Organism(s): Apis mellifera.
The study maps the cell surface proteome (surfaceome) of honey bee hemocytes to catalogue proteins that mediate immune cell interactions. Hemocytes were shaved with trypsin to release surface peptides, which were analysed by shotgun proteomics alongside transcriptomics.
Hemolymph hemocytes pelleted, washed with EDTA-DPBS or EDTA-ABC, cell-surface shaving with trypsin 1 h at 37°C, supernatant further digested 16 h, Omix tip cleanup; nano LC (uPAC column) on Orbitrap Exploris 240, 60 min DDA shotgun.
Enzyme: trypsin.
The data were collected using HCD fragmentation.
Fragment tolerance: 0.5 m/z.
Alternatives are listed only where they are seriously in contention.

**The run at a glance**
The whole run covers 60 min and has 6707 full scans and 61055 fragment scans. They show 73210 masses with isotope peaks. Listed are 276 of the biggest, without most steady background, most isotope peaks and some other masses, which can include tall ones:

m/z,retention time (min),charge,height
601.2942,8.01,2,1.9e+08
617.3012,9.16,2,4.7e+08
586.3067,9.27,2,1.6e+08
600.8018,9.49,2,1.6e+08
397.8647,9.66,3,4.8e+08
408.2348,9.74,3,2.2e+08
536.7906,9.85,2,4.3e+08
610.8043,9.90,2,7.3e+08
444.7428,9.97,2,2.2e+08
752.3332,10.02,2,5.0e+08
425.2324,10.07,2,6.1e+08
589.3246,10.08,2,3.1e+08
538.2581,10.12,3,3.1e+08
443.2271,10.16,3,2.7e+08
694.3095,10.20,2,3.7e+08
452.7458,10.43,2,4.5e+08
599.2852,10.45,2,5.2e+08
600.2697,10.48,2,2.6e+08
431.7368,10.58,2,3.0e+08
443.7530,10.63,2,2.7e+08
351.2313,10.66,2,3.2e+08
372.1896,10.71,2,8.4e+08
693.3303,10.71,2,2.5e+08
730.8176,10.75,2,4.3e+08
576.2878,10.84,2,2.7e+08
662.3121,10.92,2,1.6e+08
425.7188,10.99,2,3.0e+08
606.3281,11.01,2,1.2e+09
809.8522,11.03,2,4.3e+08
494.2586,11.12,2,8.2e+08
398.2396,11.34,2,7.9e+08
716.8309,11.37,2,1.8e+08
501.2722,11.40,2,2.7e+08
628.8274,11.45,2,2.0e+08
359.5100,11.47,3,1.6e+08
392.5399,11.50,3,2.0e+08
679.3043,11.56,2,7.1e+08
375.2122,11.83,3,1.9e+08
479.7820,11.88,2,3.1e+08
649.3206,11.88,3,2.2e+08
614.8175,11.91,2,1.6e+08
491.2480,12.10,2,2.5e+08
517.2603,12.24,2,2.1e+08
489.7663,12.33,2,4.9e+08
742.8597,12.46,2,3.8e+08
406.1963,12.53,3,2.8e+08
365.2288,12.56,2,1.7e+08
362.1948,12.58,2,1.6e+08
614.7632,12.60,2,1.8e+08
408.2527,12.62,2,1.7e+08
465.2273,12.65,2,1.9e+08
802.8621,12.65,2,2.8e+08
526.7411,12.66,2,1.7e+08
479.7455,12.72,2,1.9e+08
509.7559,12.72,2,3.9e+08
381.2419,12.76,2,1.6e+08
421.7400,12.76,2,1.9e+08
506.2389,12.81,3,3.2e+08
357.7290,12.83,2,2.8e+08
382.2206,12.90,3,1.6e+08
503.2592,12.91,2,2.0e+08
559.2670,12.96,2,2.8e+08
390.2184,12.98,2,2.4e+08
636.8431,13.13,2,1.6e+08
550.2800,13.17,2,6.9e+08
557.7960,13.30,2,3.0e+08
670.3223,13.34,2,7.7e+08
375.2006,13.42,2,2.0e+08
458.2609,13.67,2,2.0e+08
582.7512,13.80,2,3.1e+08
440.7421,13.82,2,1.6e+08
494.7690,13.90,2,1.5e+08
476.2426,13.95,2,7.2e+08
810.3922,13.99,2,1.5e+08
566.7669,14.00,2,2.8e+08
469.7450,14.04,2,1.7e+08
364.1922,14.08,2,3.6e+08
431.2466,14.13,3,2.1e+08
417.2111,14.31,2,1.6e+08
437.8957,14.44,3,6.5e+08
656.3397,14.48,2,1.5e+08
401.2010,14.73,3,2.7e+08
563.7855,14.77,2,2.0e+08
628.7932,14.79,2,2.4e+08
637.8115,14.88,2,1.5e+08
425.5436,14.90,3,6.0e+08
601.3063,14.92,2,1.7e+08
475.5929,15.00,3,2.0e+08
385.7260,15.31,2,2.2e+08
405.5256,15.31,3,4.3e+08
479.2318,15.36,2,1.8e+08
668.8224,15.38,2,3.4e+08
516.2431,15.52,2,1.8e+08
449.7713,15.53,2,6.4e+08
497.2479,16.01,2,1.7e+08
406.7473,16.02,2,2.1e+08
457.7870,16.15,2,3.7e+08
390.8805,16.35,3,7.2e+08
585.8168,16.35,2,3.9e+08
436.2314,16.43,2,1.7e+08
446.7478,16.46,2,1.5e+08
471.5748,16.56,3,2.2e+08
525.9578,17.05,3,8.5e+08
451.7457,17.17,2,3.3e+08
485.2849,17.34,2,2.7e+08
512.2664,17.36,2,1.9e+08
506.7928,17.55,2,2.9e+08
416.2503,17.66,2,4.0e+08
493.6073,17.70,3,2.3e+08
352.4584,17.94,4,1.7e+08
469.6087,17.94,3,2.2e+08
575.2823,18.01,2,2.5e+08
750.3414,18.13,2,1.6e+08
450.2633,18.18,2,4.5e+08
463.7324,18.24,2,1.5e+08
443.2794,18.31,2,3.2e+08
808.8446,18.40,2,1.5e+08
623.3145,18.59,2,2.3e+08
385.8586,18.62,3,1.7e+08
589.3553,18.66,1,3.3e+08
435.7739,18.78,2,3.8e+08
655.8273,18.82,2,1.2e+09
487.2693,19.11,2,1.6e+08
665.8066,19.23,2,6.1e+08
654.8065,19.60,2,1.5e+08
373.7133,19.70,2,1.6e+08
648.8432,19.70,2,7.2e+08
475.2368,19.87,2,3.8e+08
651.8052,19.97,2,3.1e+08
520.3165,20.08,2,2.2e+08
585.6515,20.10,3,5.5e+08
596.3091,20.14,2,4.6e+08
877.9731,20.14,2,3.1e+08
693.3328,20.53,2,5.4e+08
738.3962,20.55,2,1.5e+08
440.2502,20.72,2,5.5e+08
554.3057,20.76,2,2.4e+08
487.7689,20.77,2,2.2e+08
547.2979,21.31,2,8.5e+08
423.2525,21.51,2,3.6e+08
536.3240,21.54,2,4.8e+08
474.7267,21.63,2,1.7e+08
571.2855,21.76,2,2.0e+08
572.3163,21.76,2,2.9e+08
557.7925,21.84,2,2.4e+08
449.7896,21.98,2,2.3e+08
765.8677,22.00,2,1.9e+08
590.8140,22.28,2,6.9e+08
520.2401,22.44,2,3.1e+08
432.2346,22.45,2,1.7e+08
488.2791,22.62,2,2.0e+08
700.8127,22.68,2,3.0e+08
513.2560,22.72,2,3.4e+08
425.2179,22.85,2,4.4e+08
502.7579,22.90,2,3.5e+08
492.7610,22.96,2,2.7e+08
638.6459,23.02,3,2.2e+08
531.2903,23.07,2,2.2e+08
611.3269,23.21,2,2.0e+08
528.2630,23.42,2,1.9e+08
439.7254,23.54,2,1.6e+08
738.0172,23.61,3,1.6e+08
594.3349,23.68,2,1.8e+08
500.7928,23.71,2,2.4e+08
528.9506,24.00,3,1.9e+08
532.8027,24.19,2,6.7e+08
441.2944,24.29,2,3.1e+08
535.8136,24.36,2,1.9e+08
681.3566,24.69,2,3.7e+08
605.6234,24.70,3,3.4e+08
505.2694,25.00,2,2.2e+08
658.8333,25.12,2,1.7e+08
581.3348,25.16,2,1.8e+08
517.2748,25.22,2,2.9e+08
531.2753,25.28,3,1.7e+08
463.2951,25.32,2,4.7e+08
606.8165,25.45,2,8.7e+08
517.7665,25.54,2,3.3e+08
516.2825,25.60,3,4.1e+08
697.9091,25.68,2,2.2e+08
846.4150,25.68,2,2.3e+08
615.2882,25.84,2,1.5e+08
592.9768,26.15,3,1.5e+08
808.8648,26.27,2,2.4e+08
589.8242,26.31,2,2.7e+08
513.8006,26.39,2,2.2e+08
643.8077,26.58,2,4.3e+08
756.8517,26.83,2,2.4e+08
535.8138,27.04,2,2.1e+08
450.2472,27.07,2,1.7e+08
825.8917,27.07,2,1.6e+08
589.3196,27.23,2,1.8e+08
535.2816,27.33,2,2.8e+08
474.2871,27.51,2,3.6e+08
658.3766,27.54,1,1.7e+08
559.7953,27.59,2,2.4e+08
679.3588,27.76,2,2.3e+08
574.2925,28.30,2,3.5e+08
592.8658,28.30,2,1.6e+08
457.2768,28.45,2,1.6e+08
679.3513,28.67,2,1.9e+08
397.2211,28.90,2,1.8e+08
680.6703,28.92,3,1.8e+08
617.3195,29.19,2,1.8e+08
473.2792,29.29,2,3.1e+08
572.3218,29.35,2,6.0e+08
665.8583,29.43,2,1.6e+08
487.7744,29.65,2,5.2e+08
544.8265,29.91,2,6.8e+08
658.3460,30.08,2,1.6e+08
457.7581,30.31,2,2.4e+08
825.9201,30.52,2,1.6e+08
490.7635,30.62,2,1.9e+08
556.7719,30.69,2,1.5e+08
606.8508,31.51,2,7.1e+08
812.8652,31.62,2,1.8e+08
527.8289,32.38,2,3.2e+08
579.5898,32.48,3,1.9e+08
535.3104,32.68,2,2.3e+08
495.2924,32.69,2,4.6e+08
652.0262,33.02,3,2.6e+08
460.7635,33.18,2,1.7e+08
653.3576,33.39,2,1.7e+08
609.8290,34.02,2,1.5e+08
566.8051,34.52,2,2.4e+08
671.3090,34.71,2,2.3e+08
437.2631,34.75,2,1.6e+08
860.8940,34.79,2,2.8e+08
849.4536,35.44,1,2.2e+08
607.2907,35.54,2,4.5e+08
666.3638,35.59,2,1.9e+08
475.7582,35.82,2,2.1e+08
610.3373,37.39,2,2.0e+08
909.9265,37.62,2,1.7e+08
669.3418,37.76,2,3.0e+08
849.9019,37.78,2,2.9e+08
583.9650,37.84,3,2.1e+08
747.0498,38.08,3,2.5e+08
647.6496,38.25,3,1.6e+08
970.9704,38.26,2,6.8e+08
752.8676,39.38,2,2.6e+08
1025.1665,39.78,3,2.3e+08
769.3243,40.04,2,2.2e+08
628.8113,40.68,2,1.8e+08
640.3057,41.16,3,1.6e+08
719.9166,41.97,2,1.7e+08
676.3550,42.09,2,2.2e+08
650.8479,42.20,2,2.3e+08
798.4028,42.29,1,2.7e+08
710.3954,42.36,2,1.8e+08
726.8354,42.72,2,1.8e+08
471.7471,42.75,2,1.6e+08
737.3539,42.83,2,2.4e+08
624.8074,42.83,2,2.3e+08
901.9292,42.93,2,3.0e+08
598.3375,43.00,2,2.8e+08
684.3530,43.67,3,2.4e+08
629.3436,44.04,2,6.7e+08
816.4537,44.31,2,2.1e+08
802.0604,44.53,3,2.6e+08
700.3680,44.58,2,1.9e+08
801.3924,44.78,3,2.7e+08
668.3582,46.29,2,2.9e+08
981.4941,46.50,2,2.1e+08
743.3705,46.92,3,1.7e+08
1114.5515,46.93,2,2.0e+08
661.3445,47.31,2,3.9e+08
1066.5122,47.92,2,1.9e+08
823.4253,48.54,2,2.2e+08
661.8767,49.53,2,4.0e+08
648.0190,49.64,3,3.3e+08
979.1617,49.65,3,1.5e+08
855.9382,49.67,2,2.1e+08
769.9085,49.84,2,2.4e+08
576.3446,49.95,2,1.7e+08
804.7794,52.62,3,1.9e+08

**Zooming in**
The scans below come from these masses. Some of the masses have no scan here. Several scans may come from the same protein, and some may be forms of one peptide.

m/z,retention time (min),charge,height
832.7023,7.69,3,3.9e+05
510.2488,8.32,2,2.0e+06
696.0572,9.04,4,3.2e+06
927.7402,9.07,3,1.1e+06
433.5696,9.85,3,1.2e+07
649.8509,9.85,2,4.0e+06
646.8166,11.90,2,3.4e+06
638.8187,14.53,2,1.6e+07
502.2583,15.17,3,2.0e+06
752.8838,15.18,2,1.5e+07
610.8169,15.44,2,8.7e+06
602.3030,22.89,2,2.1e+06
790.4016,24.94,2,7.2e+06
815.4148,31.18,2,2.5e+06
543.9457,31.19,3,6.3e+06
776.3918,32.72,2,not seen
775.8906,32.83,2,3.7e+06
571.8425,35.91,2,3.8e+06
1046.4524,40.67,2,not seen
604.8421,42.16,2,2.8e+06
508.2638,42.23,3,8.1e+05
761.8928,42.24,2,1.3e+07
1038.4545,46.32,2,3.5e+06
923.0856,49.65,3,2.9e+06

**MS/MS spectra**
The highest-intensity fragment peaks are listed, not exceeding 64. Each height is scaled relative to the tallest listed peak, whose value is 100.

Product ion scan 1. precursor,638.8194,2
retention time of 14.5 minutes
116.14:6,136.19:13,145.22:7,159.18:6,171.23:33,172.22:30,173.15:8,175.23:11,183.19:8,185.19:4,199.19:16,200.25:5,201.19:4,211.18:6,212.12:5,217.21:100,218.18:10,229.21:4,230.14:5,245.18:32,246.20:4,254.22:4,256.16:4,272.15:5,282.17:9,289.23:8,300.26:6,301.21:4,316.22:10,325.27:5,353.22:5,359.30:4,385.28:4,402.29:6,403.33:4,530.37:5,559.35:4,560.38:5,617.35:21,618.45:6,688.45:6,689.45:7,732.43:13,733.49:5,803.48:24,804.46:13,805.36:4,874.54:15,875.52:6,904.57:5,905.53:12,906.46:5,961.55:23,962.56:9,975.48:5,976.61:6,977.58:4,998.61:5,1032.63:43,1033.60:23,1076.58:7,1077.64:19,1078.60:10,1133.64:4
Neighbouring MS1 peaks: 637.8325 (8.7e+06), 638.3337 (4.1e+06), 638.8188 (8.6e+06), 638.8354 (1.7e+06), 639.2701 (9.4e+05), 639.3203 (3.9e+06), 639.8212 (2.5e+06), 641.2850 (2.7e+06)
Identified fragments: 175.23 (y1) | 289.23 (y3) | 402.29 (y4) | 530.37 (y5) | 617.35 (y6) | 732.43 (y7) | 803.48 (y8) | 874.54 (y9) | 961.55 (y10) | 1032.63 (y11) | 245.18 (b2) | 316.22 (b3) | 272.15 (y3-NH3) | 217.21 (a2) | 618.45 (y6+i) | 733.49 (y7+i) | 804.46 (y8+i) | 962.56 (y10+i) | 1033.60 (y11+i)
Interpretation: MIASAADSQLGGR (0.99)

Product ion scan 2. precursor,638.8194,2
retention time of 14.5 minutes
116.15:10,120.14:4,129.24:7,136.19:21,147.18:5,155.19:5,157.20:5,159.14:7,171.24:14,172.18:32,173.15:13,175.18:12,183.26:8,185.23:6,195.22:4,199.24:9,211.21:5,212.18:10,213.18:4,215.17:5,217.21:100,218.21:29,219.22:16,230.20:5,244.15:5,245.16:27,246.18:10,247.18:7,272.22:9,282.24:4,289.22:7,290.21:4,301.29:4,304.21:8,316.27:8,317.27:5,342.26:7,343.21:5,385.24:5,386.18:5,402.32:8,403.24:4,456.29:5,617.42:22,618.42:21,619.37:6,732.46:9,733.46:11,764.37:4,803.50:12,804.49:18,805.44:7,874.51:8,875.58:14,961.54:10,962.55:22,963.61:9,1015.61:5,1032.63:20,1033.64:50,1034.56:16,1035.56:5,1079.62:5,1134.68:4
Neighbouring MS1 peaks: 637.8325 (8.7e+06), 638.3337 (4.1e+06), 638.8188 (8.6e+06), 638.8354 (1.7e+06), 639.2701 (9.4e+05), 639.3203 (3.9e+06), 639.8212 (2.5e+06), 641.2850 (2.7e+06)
The same precursor as scan 1 and at about the same time. Recurring here: scan 1's y3, y4, y6, y7, y8, y9, y10 and y11.
Identified fragments: 175.18 (y1) | 289.22 (y3) | 402.32 (y4) | 617.42 (y6) | 732.46 (y7) | 803.50 (y8) | 874.51 (y9) | 961.54 (y10) | 1032.63 (y11) | 245.16 (b2) | 316.27 (b3) | 403.24 (b4) | 875.58 (b9) | 157.20 (y1-H2O) | 215.17 (y2-NH3) | 272.22 (y3-NH3) | 1015.61 (y11-NH3) | 385.24 (b4-H2O) | 456.29 (b5-H2O) | 217.21 (a2)
Interpretation: MIASAADSQLGGR (0.99)

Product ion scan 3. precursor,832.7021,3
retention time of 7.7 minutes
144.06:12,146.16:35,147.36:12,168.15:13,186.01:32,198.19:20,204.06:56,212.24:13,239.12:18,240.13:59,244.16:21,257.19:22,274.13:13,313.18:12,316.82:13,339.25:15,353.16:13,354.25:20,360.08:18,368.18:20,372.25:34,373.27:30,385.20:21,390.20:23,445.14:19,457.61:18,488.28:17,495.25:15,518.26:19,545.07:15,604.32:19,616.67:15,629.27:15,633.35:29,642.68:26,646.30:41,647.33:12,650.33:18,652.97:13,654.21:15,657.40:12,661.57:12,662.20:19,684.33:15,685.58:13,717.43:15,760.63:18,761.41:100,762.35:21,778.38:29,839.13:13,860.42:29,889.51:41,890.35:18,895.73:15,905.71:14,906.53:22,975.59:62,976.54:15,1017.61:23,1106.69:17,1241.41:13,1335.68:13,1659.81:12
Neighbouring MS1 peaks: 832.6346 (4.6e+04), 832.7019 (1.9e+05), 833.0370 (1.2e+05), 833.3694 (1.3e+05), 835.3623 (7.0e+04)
Identified fragments: 390.20 (y3) | 518.26 (y4) | 646.30 (y5) | 761.41 (y6) | 860.42 (y7) | 975.59 (y8) | 488.28 (y8^2) | 662.20 (y16^3) | 257.19 (b2) | 385.20 (b3) | 650.33 (b5) | 778.38 (b6) | 906.53 (b7) | 244.16 (y2-H2O) | 372.25 (y3-H2O) | 629.27 (y5-NH3) | 239.12 (b2-H2O) | 240.13 (b2-NH3) | 368.18 (b3-NH3) | 495.25 (b4-H2O) | 633.35 (b5-NH3) | 647.33 (y5+i) | 762.35 (y6+i) | 976.54 (y8+i)
Interpretation: QQQQHQQQQNNMDVDQQQDK (0.99)

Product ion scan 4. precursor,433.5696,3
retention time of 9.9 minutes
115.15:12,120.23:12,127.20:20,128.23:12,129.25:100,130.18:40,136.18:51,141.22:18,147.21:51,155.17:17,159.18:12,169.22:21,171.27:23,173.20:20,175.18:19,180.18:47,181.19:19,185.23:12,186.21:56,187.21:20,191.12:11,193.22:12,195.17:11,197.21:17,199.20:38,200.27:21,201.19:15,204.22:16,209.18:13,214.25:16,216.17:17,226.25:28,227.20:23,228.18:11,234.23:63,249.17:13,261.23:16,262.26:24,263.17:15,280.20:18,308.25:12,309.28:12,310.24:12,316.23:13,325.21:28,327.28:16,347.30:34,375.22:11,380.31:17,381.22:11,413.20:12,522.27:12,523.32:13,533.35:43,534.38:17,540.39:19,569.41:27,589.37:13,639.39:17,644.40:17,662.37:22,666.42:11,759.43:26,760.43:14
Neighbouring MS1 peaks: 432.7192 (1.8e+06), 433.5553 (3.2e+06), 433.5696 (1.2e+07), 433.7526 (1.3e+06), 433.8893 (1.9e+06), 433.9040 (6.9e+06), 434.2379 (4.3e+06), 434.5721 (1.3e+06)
Identified fragments: 147.21 (y1) | 234.23 (y2) | 347.30 (y3) | 533.35 (y5) | 662.37 (y6) | 759.43 (y7) | 380.31 (y7^2) | 214.25 (b2) | 540.39 (b5) | 129.25 (y1-H2O) | 216.17 (y2-H2O) | 325.21 (b3-NH3) | 523.32 (b5-NH3) | 186.21 (a2) | 534.38 (y5+i) | 760.43 (y7+i)
Interpretation: NVKPTPEGELSK (0.99)

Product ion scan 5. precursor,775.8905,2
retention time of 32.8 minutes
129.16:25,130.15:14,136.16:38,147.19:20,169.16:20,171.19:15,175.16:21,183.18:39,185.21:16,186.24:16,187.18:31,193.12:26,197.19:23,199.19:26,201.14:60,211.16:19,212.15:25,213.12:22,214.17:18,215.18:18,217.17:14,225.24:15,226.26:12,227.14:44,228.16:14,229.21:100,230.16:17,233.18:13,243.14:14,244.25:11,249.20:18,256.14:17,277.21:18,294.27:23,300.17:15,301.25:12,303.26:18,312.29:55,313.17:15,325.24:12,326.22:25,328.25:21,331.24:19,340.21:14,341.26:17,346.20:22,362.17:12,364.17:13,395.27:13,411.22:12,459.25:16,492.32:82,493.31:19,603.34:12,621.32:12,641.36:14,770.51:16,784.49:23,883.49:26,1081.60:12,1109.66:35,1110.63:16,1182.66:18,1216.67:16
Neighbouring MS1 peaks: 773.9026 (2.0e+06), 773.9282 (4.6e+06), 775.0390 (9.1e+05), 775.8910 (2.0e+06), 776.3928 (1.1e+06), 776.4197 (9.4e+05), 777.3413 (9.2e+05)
Identified fragments: 147.19 (y1) | 294.27 (y2) | 395.27 (y3) | 492.32 (y4) | 621.32 (y5) | 784.49 (y6) | 883.49 (y7) | 1109.66 (y9) | 229.21 (b2) | 328.25 (b3) | 129.16 (y1-H2O) | 277.21 (y2-NH3) | 211.16 (b2-H2O) | 201.14 (a2) | 300.17 (a3) | 603.34 (y5-H2O or y10-H2O^2) | 136.16 (immonium Y) | 493.31 (y4+i) | 1110.63 (y9+i)
Interpretation: VEVNPEVYEPTFK (0.99)

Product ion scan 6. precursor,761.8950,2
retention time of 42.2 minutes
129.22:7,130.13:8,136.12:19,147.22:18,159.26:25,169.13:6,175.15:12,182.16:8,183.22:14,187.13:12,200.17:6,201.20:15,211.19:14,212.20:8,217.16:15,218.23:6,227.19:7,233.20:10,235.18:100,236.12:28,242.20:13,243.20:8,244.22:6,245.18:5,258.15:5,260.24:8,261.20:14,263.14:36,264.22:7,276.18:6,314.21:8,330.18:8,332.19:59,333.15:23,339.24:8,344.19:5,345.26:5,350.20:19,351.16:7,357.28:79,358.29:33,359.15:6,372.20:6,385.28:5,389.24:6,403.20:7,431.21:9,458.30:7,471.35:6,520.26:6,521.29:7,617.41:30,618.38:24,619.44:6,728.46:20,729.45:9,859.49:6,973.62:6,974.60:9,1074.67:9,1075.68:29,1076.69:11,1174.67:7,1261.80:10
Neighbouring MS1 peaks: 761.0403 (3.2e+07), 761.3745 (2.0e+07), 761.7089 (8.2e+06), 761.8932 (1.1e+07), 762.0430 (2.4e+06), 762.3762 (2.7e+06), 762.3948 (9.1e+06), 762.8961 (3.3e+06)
Identified fragments: 147.22 (y1) | 260.24 (y2) | 357.28 (y3) | 520.26 (y4) | 617.41 (y5) | 973.62 (y8) | 1074.67 (y9) | 263.14 (b2) | 350.20 (b3) | 129.22 (y1-H2O) | 130.13 (y1-NH3) | 242.20 (y2-H2O) | 339.24 (y3-H2O) | 728.46 (y6-NH3) | 332.19 (b3-H2O) | 431.21 (b4-H2O) | 235.18 (a2) | 136.12 (immonium Y) | 729.45 (y6-NH3+i)
Interpretation: DFSVTDIQPYPLK (0.99)

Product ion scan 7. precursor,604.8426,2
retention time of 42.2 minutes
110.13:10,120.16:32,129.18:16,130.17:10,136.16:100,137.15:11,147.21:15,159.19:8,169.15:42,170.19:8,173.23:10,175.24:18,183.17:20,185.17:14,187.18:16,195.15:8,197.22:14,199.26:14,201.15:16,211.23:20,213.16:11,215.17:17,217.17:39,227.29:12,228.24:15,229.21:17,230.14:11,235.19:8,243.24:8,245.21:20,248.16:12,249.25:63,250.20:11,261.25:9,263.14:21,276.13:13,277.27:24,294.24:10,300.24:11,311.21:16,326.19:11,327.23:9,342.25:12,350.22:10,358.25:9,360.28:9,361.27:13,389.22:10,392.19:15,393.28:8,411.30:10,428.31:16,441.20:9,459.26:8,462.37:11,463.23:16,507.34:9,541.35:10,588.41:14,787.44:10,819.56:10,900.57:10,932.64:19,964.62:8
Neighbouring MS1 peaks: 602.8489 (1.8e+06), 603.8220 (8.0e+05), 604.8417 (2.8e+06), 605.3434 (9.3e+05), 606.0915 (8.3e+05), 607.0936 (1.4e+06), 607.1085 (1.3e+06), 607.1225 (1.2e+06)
Identified fragments: 147.21 (y1) | 248.16 (y2) | 361.27 (y3) | 462.37 (y4) | 819.56 (y7) | 932.64 (y8) | 277.27 (b2) | 129.18 (y1-H2O) | 249.25 (a2)
Interpretation: YLLDLETITK (0.95)

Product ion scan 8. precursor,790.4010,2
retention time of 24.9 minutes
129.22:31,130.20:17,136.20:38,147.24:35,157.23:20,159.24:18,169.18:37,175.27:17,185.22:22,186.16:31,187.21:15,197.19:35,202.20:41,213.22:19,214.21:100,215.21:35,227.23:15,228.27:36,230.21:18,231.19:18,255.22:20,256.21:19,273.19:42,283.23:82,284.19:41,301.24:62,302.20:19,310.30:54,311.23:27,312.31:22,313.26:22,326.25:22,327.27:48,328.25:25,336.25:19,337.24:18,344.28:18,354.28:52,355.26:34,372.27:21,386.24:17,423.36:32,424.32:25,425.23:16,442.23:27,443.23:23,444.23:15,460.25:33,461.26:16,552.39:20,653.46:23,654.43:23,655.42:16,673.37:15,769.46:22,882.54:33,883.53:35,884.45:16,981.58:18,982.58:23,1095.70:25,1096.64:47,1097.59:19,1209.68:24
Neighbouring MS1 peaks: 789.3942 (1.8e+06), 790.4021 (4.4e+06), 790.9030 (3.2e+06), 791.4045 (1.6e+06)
Identified fragments: 147.24 (y1) | 310.30 (y2) | 423.36 (y3) | 552.39 (y4) | 653.46 (y5) | 882.54 (y7) | 981.58 (y8) | 1095.70 (y9) | 214.21 (b2) | 301.24 (b3) | 372.27 (b4) | 129.22 (y1-H2O) | 197.19 (b2-NH3) | 283.23 (b3-H2O) | 354.28 (b4-H2O) | 186.16 (a2) | 273.19 (a3) | 344.28 (a4) | 136.20 (immonium Y)
Interpretation: VNSAINVNDTEIYK (0.99)

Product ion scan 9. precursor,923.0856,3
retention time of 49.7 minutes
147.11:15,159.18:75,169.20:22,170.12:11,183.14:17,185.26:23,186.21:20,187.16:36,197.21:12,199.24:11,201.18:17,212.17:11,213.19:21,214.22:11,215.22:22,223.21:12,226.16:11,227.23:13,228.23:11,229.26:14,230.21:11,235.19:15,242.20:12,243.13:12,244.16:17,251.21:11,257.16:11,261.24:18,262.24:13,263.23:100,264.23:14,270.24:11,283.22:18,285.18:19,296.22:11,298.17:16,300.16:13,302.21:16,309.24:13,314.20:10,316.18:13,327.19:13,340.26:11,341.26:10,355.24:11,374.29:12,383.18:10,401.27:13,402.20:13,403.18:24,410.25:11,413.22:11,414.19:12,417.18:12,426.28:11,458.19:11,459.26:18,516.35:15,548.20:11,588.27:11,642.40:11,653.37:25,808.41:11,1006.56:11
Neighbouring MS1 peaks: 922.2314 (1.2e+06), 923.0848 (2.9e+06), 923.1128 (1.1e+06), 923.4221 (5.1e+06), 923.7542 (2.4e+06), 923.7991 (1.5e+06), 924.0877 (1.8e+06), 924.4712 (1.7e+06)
Identified fragments: 263.23 (y2) | 459.26 (y4) | 215.22 (b2) | 401.27 (b3) | 516.35 (b4) | 197.21 (b2-H2O) | 187.16 (a2) | 159.18 (immonium W)
Interpretation: LTWDPTQGEEGEMEIFGHNHPVPF (0.80)

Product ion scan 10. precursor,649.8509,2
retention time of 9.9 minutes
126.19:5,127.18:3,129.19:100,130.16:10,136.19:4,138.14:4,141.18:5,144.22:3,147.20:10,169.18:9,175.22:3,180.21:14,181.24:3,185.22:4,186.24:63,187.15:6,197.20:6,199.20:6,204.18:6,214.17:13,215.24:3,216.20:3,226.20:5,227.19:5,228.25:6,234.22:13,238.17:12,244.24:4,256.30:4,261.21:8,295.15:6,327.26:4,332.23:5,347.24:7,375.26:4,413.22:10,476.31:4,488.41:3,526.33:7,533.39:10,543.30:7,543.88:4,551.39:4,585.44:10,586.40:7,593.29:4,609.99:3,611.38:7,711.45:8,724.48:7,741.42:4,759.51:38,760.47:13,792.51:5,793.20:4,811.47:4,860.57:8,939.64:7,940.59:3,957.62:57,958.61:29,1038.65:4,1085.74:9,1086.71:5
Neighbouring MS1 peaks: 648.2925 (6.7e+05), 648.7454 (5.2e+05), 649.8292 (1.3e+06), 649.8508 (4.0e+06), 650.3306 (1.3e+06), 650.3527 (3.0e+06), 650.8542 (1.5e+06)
The same neutral mass as scan 4, in a different charge state and at about the same time. Recurring here: scan 4's b2, y1, y2, y3, y5 and y7.
Identified fragments: 147.20 (y1) | 234.22 (y2) | 347.24 (y3) | 476.31 (y4) | 533.39 (y5) | 759.51 (y7) | 860.57 (y8) | 957.62 (y9) | 1085.74 (y10) | 214.17 (b2) | 129.19 (y1-H2O) | 216.20 (y2-H2O) | 741.42 (y7-H2O) | 939.64 (y9-H2O) | 197.20 (b2-NH3) | 186.24 (a2) | 760.47 (y7+i) | 958.61 (y9+i) | 1086.71 (y10+i)
Interpretation: NVKPTPEGELSK (0.99)

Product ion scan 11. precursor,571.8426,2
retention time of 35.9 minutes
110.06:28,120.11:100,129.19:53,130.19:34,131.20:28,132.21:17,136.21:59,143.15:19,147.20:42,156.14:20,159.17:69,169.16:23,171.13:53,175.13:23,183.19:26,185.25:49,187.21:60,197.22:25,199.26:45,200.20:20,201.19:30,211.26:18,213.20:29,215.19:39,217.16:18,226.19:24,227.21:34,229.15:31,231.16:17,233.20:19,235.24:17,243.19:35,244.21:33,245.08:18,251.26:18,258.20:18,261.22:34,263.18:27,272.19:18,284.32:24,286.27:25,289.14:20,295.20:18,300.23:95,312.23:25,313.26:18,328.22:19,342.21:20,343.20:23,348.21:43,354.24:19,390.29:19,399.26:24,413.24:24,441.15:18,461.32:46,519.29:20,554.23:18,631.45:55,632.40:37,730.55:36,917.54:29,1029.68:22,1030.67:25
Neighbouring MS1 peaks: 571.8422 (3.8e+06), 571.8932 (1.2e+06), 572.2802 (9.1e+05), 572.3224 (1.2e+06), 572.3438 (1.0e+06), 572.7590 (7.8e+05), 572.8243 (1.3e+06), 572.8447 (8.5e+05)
Identified fragments: 147.20 (y1) | 261.22 (y2) | 348.21 (y3) | 461.32 (y4) | 631.45 (y6) | 730.55 (y7) | 1029.68 (y10) | 171.13 (b2) | 300.23 (b3) | 413.24 (b4) | 129.19 (y1-H2O) | 243.19 (y2-H2O) | 143.15 (a2) | 272.19 (a3)
Interpretation: IGELVGILSNK (0.99)

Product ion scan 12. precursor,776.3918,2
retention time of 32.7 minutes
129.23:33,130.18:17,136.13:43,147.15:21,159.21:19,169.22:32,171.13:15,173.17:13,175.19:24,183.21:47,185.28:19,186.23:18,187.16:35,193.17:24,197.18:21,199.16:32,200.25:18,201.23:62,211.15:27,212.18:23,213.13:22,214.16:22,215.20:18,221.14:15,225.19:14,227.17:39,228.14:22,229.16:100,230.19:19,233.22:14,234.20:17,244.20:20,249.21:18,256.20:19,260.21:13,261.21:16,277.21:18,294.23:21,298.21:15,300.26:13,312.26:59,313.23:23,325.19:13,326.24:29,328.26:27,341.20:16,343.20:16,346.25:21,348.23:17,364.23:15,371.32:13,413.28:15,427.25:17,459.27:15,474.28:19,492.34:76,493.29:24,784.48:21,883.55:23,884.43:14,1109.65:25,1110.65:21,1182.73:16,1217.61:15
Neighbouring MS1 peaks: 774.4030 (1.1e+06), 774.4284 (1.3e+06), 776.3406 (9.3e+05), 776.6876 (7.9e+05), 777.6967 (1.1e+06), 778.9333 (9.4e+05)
Identified fragments: 147.15 (y1) | 294.23 (y2) | 492.34 (y4) | 784.48 (y6) | 883.55 (y7) | 1109.65 (y9) | 229.16 (b2) | 328.26 (b3) | 129.23 (y1-H2O) | 277.21 (y2-NH3) | 211.15 (b2-H2O) | 201.23 (a2) | 300.26 (a3) | 136.13 (immonium Y) | 493.29 (y4+i) | 884.43 (y7+i) | 1110.65 (y9+i)
Interpretation: VEVNPEVYEPTFK as its M+1 isotope (0.99)

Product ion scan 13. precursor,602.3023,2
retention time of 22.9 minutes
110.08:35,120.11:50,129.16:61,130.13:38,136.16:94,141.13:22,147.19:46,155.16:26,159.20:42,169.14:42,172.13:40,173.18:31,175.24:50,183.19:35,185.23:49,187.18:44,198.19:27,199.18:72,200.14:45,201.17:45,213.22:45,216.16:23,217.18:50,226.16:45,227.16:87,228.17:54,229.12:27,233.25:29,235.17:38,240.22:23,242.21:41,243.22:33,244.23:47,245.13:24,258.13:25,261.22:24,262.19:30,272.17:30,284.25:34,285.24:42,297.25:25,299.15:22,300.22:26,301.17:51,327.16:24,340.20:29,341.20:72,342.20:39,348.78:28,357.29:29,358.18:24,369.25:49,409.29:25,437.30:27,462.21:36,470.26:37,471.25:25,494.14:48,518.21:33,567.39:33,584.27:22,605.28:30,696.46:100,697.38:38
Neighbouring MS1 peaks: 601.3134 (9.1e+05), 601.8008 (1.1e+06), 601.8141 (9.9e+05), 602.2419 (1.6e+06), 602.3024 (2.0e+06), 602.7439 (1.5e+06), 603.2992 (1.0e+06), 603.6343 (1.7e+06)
Identified fragments: 175.24 (y1) | 272.17 (y2) | 369.25 (y3) | 470.26 (y4) | 300.22 (y5^2) | 696.46 (y6) | 348.78 (y6^2) | 227.16 (b2) | 340.20 (b3) | 437.30 (b4) | 605.28 (b6) | 199.18 (a2) | 409.29 (a4) | 697.38 (y6+i)
Interpretation: [Gln->pyro-Glu]-QDLPAPETPPR (0.99)

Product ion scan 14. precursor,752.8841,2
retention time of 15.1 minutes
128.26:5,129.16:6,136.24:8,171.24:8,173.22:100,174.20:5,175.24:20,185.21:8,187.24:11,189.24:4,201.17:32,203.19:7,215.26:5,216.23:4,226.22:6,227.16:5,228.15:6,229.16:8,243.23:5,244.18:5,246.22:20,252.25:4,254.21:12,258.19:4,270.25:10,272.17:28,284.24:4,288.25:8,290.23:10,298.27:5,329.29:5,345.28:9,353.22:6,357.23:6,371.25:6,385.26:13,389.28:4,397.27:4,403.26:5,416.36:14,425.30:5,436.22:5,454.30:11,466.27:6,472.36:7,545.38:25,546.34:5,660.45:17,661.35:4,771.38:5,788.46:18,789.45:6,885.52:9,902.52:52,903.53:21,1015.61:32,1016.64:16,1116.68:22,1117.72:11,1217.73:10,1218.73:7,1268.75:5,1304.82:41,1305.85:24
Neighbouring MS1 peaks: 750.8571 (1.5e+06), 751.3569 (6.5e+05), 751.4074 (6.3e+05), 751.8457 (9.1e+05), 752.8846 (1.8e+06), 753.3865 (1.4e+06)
Identified fragments: 175.24 (y1) | 246.22 (y2) | 345.28 (y3) | 416.36 (y4) | 545.38 (y5) | 660.45 (y6) | 788.46 (y7) | 902.52 (y8) | 1015.61 (y9) | 1116.68 (y10) | 1217.73 (y11) | 1304.82 (y12) | 201.17 (b2) | 288.25 (b3) | 389.28 (b4) | 228.15 (y2-H2O) | 229.16 (y2-NH3) | 771.38 (y7-NH3) | 885.52 (y8-NH3) | 270.25 (b3-H2O) | 371.25 (b4-H2O) | 472.36 (b5-H2O) | 173.22 (a2) | 546.34 (y5+i) | 661.35 (y6+i) | 789.45 (y7+i) | 903.53 (y8+i) | 1016.64 (y9+i) | 1117.72 (y10+i) | 1218.73 (y11+i) | 1305.85 (y12+i)
Interpretation: TVSTTLNQDEAVAR (0.99)

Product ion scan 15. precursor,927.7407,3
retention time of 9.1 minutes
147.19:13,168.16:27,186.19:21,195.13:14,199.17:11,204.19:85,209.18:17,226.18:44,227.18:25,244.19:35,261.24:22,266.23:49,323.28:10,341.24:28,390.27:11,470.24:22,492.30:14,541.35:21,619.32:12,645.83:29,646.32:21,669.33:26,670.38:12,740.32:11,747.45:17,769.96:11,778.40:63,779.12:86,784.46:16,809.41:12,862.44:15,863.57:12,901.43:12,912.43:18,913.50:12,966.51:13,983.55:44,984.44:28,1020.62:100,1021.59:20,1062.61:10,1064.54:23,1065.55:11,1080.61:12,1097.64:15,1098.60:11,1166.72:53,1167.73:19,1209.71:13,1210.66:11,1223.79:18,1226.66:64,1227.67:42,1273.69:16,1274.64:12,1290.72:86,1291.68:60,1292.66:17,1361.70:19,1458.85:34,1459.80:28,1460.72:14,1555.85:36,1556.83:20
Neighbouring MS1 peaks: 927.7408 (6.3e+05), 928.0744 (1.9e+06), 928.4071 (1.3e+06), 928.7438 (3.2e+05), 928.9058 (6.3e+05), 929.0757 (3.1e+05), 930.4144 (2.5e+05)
Identified fragments: 147.19 (y1) | 261.24 (y2) | 390.27 (y3) | 619.32 (y5) | 747.45 (y6) | 862.44 (y7) | 1064.54 (y9) | 1290.72 (y11) | 645.83 (y11^2) | 1361.70 (y12) | 1458.85 (y13) | 1555.85 (y14) | 778.40 (y14^2) | 244.19 (b2) | 341.24 (b3) | 784.46 (b7) | 912.43 (b8) | 983.55 (b9) | 492.30 (b9^2) | 1097.64 (b10) | 1226.66 (b11) | 1273.69 (y11-NH3) | 226.18 (b2-H2O) | 323.28 (b3-H2O) | 966.51 (b9-NH3) | 1080.61 (b10-NH3) | 913.50 (b8+i) | 984.44 (b9+i) | 1065.55 (y9+i) | 1098.60 (b10+i) | 1227.67 (b11+i) | 1274.64 (y11-NH3+i) | 1291.68 (y11+i) | 1459.80 (y13+i) | 1556.83 (y14+i)
Interpretation: DKPDQEAQANEPPAPESDDKNDENK (0.99)

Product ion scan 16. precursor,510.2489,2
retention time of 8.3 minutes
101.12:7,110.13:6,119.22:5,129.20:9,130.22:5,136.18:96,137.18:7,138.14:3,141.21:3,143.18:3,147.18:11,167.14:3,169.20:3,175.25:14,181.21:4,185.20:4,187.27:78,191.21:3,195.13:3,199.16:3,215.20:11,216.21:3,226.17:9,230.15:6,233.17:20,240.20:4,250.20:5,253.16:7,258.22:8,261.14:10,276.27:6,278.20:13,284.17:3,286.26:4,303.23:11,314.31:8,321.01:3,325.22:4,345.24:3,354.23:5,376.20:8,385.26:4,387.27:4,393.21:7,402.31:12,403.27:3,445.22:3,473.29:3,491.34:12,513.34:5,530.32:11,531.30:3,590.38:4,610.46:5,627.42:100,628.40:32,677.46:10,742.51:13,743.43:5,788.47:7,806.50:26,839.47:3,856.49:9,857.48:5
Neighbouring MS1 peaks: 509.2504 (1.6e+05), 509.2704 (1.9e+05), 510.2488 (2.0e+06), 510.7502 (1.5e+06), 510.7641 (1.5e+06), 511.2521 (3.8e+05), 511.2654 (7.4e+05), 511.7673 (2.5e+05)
Identified fragments: 175.25 (y1) | 303.23 (y2) | 402.31 (y3) | 530.32 (y4) | 627.42 (y5) | 314.31 (y5^2) | 742.51 (y6) | 856.49 (y7) | 278.20 (b2) | 393.21 (b3) | 286.26 (y2-NH3) | 385.26 (y3-NH3) | 513.34 (y4-NH3) | 610.46 (y5-NH3) | 839.47 (y7-NH3) | 261.14 (b2-NH3) | 376.20 (b3-NH3) | 473.29 (b4-NH3) | 250.20 (a2) | 403.27 (y3+i) | 531.30 (y4+i) | 628.40 (y5+i) | 743.43 (y6+i) | 857.48 (y7+i)
Interpretation: YNDPQVQR (0.99)

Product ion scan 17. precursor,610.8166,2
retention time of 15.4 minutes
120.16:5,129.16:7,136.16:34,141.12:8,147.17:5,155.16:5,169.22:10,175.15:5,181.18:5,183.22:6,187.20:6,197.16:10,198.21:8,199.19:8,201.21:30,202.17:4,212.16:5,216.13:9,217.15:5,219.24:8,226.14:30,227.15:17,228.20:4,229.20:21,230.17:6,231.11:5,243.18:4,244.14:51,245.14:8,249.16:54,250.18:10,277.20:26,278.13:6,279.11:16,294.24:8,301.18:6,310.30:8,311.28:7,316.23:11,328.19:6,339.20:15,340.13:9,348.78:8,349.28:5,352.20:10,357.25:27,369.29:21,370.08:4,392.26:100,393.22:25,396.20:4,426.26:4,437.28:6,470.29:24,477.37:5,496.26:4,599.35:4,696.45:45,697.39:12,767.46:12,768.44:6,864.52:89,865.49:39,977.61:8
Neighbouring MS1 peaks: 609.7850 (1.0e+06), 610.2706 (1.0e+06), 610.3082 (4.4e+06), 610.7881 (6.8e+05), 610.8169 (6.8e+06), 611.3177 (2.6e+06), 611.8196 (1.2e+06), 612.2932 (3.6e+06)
Against scan 13, the neutral mass is about 17.03 Da heavier. Shared peaks include that scan's y1, y3, y4, y6 and y6^2. Shifted by that mass: that scan's b2 to 244.14, b3 to 357.25.
Identified fragments: 175.15 (y1) | 369.29 (y3) | 470.29 (y4) | 599.35 (y5) | 696.45 (y6) | 348.78 (y6^2) | 767.46 (y7) | 864.52 (y8) | 977.61 (y9) | 244.14 (b2) | 357.25 (b3) | 352.20 (y3-NH3) | 226.14 (b2-H2O) | 339.20 (b3-H2O) | 437.28 (b4-NH3) | 216.13 (a2) | 426.26 (a4) | 697.39 (y6+i) | 768.44 (y7+i) | 865.49 (y8+i)
Interpretation: QDLPAPETPPR (0.99)

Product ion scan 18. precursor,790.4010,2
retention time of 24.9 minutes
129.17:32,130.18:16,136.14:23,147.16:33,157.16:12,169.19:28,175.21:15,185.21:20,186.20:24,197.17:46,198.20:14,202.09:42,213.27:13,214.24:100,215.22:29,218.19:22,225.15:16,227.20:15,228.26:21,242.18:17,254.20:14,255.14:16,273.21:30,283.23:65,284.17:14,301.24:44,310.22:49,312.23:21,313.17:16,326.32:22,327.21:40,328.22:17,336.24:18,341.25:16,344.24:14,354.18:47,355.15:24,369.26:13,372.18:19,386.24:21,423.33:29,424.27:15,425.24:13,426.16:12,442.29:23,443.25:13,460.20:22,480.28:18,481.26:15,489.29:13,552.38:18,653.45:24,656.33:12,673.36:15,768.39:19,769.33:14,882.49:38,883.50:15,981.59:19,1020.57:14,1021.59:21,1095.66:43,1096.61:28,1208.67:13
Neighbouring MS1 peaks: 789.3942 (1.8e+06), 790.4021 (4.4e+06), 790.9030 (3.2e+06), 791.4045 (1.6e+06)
The same precursor as scan 8 and at about the same time. The peaks in common include that scan's y1, y2, y3, y4, y5, y7, y8 and y9.
Identified fragments: 147.16 (y1) | 310.22 (y2) | 423.33 (y3) | 552.38 (y4) | 653.45 (y5) | 768.39 (y6) | 882.49 (y7) | 981.59 (y8) | 1095.66 (y9) | 1208.67 (y10) | 214.24 (b2) | 301.24 (b3) | 372.18 (b4) | 129.17 (y1-H2O) | 197.17 (b2-NH3) | 283.23 (b3-H2O) | 354.18 (b4-H2O) | 186.20 (a2) | 273.21 (a3) | 344.24 (a4) | 136.14 (immonium Y) | 883.50 (y7+i) | 1096.61 (y9+i)
Interpretation: VNSAINVNDTEIYK (0.99)

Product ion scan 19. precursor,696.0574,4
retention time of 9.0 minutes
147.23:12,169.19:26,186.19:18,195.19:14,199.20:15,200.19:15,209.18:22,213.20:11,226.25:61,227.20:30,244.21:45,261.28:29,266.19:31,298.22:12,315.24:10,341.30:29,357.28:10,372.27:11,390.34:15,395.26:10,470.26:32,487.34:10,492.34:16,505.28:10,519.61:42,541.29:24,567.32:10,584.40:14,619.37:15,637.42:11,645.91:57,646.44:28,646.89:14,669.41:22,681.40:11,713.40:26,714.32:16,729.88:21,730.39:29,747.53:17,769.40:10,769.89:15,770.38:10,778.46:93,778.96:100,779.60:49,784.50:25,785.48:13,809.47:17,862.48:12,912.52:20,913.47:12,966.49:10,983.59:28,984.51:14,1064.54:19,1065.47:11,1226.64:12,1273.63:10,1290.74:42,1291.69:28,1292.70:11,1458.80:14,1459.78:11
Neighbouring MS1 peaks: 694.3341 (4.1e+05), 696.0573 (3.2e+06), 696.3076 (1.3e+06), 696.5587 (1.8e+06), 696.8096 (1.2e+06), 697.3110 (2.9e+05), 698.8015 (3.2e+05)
The same neutral mass as scan 15, in a different charge state and at about the same time. Shared peaks include that scan's y5, y6, y7, y9, y11, y11^2, y13 and y14^2.
Identified fragments: 147.23 (y1) | 261.28 (y2) | 390.34 (y3) | 505.28 (y4) | 619.37 (y5) | 747.53 (y6) | 862.48 (y7) | 1064.54 (y9) | 1290.74 (y11) | 645.91 (y11^2) | 681.40 (y12^2) | 1458.80 (y13) | 729.88 (y13^2) | 778.46 (y14^2) | 519.61 (y14^3) | 244.21 (b2) | 341.30 (b3) | 584.40 (b5) | 713.40 (b6) | 357.28 (b6^2) | 784.50 (b7) | 912.52 (b8) | 983.59 (b9) | 492.34 (b9^2) | 1226.64 (b11) | 372.27 (y3-H2O) | 1273.63 (y11-NH3) | 226.25 (b2-H2O) | 567.32 (b5-NH3) | 966.49 (b9-NH3) | 487.34 (y4-H2O or y13^3) | 785.48 (b7+i) | 913.47 (b8+i) | 984.51 (b9+i) | 1065.47 (y9+i) | 1291.69 (y11+i) | 1459.78 (y13+i)
Interpretation: DKPDQEAQANEPPAPESDDKNDENK (0.99)

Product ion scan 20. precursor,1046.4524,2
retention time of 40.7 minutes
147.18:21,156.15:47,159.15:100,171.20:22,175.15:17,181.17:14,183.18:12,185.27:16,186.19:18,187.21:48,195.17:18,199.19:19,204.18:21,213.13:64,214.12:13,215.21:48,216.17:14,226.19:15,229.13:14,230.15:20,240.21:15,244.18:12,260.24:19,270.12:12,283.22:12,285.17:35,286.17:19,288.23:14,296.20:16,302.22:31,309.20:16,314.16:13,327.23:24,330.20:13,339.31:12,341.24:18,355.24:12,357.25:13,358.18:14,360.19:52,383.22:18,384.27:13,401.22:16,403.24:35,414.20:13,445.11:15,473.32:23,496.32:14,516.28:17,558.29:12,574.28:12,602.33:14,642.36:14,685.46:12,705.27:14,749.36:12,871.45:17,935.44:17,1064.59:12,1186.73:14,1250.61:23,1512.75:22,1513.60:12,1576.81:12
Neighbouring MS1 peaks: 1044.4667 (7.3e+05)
Identified fragments: 156.15 (y1) | 213.13 (y2) | 360.19 (y3) | 473.32 (y4) | 602.33 (y5) | 749.36 (y6) | 935.44 (y8) | 1064.59 (y9) | 1250.61 (y11) | 1576.81 (y14) | 215.21 (b2) | 401.22 (b3) | 516.28 (b4) | 195.17 (y2-H2O) | 383.22 (b3-H2O) | 187.21 (a2) | 871.45 (a8) | 159.15 (immonium W)
Interpretation: LTWDPTQGEEGEM[Oxidation]EIFGH (0.99)

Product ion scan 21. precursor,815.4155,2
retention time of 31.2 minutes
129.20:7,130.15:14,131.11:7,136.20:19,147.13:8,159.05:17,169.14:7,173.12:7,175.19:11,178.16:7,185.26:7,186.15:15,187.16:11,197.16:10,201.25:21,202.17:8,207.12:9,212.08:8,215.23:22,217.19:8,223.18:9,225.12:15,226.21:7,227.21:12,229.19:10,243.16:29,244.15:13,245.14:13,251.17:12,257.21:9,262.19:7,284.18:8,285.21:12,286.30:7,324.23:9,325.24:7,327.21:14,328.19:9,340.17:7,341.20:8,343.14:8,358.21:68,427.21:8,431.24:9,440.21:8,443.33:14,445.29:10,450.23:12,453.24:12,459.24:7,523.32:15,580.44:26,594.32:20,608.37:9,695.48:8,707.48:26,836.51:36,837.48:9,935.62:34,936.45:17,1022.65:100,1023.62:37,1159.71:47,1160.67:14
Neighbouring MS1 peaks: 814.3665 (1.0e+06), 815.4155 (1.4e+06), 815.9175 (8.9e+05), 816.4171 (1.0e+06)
Identified fragments: 175.19 (y1) | 262.19 (y2) | 523.32 (y5) | 594.32 (y6) | 707.48 (y7) | 836.51 (y8) | 935.62 (y9) | 1022.65 (y10) | 1159.71 (y11) | 243.16 (b2) | 358.21 (b3) | 608.37 (b5) | 695.48 (b6) | 459.24 (y9-H2O^2) | 225.12 (b2-H2O) | 340.17 (b3-H2O) | 341.20 (b3-NH3) | 453.24 (b4-H2O) | 215.23 (a2) | 443.33 (a4) | 580.44 (y11^2 or a5) | 837.48 (y8+i) | 936.45 (y9+i) | 1023.62 (y10+i) | 1160.67 (y11+i)
Interpretation: LEDIHSVELAGGFSR (0.99)

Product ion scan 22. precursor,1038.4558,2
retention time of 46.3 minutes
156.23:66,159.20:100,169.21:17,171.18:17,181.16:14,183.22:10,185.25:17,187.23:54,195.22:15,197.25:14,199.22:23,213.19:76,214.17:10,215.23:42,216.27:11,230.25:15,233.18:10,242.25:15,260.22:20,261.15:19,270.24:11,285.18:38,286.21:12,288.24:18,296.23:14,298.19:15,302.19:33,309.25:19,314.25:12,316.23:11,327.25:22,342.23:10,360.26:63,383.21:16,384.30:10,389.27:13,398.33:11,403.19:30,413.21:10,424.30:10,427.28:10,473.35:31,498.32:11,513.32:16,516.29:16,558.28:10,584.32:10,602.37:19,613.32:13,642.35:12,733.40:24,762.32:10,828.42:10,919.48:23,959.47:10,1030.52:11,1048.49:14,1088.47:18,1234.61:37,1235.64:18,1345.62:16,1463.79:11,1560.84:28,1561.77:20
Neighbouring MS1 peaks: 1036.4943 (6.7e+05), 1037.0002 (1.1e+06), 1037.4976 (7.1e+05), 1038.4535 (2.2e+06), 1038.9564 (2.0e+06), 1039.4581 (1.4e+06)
Against scan 20, the neutral mass is about 15.99 Da lighter. The peaks in common include scan 20's b2, b4, y1, y2, y3, y4 and y5. Shifted by that mass: that scan's y6 to 733.40, y8 to 919.48, y9 to 1048.49, y11 to 1234.61, y14 to 1560.84.
Identified fragments: 156.23 (y1) | 213.19 (y2) | 360.26 (y3) | 473.35 (y4) | 602.37 (y5) | 733.40 (y6) | 919.48 (y8) | 1048.49 (y9) | 1234.61 (y11) | 1463.79 (y13) | 1560.84 (y14) | 215.23 (b2) | 516.29 (b4) | 613.32 (b5) | 195.22 (y2-H2O) | 342.23 (y3-H2O) | 584.32 (y5-H2O) | 1345.62 (y12-NH3) | 197.25 (b2-H2O) | 383.21 (b3-H2O) | 498.32 (b4-H2O) | 187.23 (a2) | 159.20 (immonium W) | 1235.64 (y11+i) | 1561.77 (y14+i)
Interpretation: LTWDPTQGEEGEMEIFGH (0.99)

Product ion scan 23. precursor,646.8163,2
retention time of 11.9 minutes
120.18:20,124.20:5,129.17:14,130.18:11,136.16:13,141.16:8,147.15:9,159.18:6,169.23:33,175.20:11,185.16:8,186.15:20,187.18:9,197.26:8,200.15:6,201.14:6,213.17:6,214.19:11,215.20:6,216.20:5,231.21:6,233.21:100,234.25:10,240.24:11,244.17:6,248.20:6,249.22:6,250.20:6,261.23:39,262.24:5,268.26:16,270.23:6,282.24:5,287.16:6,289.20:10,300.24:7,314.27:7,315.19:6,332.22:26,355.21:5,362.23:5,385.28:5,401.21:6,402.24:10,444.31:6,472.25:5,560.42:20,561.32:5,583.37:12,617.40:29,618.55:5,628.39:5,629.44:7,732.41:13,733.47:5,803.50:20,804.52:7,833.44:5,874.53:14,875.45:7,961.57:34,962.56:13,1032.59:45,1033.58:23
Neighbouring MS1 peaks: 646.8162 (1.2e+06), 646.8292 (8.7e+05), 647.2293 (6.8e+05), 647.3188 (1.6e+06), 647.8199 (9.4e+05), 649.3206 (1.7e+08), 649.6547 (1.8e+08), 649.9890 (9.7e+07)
Against scan 1, this peptide measures about 15.99 Da heavier. Shared peaks include scan 1's y1, y3, y6, y7, y8, y9, y10 and y11. Moved by the same mass: that scan's b2 to 261.23, b3 to 332.22.
Identified fragments: 175.20 (y1) | 289.20 (y3) | 617.40 (y6) | 732.41 (y7) | 803.50 (y8) | 874.53 (y9) | 961.57 (y10) | 1032.59 (y11) | 261.23 (b2) | 332.22 (b3) | 561.32 (b6) | 214.19 (y2-H2O) | 385.28 (y4-NH3) | 314.27 (b3-H2O) | 401.21 (b4-H2O) | 120.18 (a1) | 233.21 (a2) | 402.24 (y4 or y8^2) | 618.55 (y6+i) | 733.47 (y7+i) | 804.52 (y8+i) | 875.45 (y9+i) | 962.56 (y10+i) | 1033.58 (y11+i)
Interpretation: M[Oxidation]IASAADSQLGGR (0.99)

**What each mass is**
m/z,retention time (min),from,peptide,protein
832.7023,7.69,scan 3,QQQQHQQQQNNMDVDQQQDK,97 kDa heat shock protein isoform X2 (A0A7M7GN12)
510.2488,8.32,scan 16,YNDPQVQR,97 kDa heat shock protein isoform X2 (A0A7M7GN12)
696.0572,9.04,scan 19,DKPDQEAQANEPPAPESDDKNDENK,97 kDa heat shock protein isoform X2 (A0A7M7GN12)
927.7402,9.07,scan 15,DKPDQEAQANEPPAPESDDKNDENK,97 kDa heat shock protein isoform X2 (A0A7M7GN12)
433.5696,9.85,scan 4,NVKPTPEGELSK,97 kDa heat shock protein isoform X2 (A0A7M7GN12)
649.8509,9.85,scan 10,NVKPTPEGELSK,97 kDa heat shock protein isoform X2 (A0A7M7GN12)
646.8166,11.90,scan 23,M[Oxidation]IASAADSQLGGR,97 kDa heat shock protein isoform X2 (A0A7M7GN12)
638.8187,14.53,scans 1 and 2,MIASAADSQLGGR,97 kDa heat shock protein isoform X2 (A0A7M7GN12)
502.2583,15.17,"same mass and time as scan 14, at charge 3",TVSTTLNQDEAVAR,97 kDa heat shock protein isoform X2 (A0A7M7GN12)
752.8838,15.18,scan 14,TVSTTLNQDEAVAR,97 kDa heat shock protein isoform X2 (A0A7M7GN12)
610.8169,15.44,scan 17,QDLPAPETPPR,97 kDa heat shock protein isoform X2 (A0A7M7GN12)
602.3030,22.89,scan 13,[Gln->pyro-Glu]-QDLPAPETPPR,97 kDa heat shock protein isoform X2 (A0A7M7GN12)
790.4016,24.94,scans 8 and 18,VNSAINVNDTEIYK,Myosin-IA isoform X1 (A0A7M7R8N1)
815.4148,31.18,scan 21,LEDIHSVELAGGFSR,97 kDa heat shock protein isoform X2 (A0A7M7GN12)
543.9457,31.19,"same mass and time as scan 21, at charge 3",LEDIHSVELAGGFSR,97 kDa heat shock protein isoform X2 (A0A7M7GN12)
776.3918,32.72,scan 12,VEVNPEVYEPTFK as its M+1 isotope,Myosin-IA isoform X1 (A0A7M7R8N1)
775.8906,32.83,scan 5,VEVNPEVYEPTFK,Myosin-IA isoform X1 (A0A7M7R8N1)
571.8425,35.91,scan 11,IGELVGILSNK,Myosin-IA isoform X1 (A0A7M7R8N1)
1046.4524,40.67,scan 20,LTWDPTQGEEGEM[Oxidation]EIFGH,97 kDa heat shock protein isoform X2 (A0A7M7GN12)
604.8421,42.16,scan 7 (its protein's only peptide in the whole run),YLLDLETITK,Coiled-coil domain-containing protein 134 (A0A7M7IGV1) (rests on one peptide)
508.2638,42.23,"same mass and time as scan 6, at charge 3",DFSVTDIQPYPLK,97 kDa heat shock protein isoform X2 (A0A7M7GN12)
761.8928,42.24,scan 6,DFSVTDIQPYPLK,97 kDa heat shock protein isoform X2 (A0A7M7GN12)
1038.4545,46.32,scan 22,LTWDPTQGEEGEMEIFGH,97 kDa heat shock protein isoform X2 (A0A7M7GN12)
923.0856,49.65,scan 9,LTWDPTQGEEGEMEIFGHNHPVPF (uncertain),"97 kDa heat shock protein isoform X2 (A0A7M7GN12), if the peptide is right"

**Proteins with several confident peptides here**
- Scans 1, 2, 3, 4, 6, 10, 13, 14, 15, 16, 17, 19, 20, 21, 22 and 23: 10 peptides of 97 kDa heat shock protein isoform X2 (408706, A0A7M7GN12). These scans cover residues 78-85, 189-199, 225-237, 335-349, 364-377, 394-424, 467-478, 515-534 and 536-560 of its 831 residues. Scan 9 may belong here too.
- Scans 5, 8, 11, 12 and 18: 3 peptides of Myosin-IA isoform X1 (552299, A0A7M7R8N1). These scans cover residues 357-370, 934-944 and 974-986 of its 1017 residues.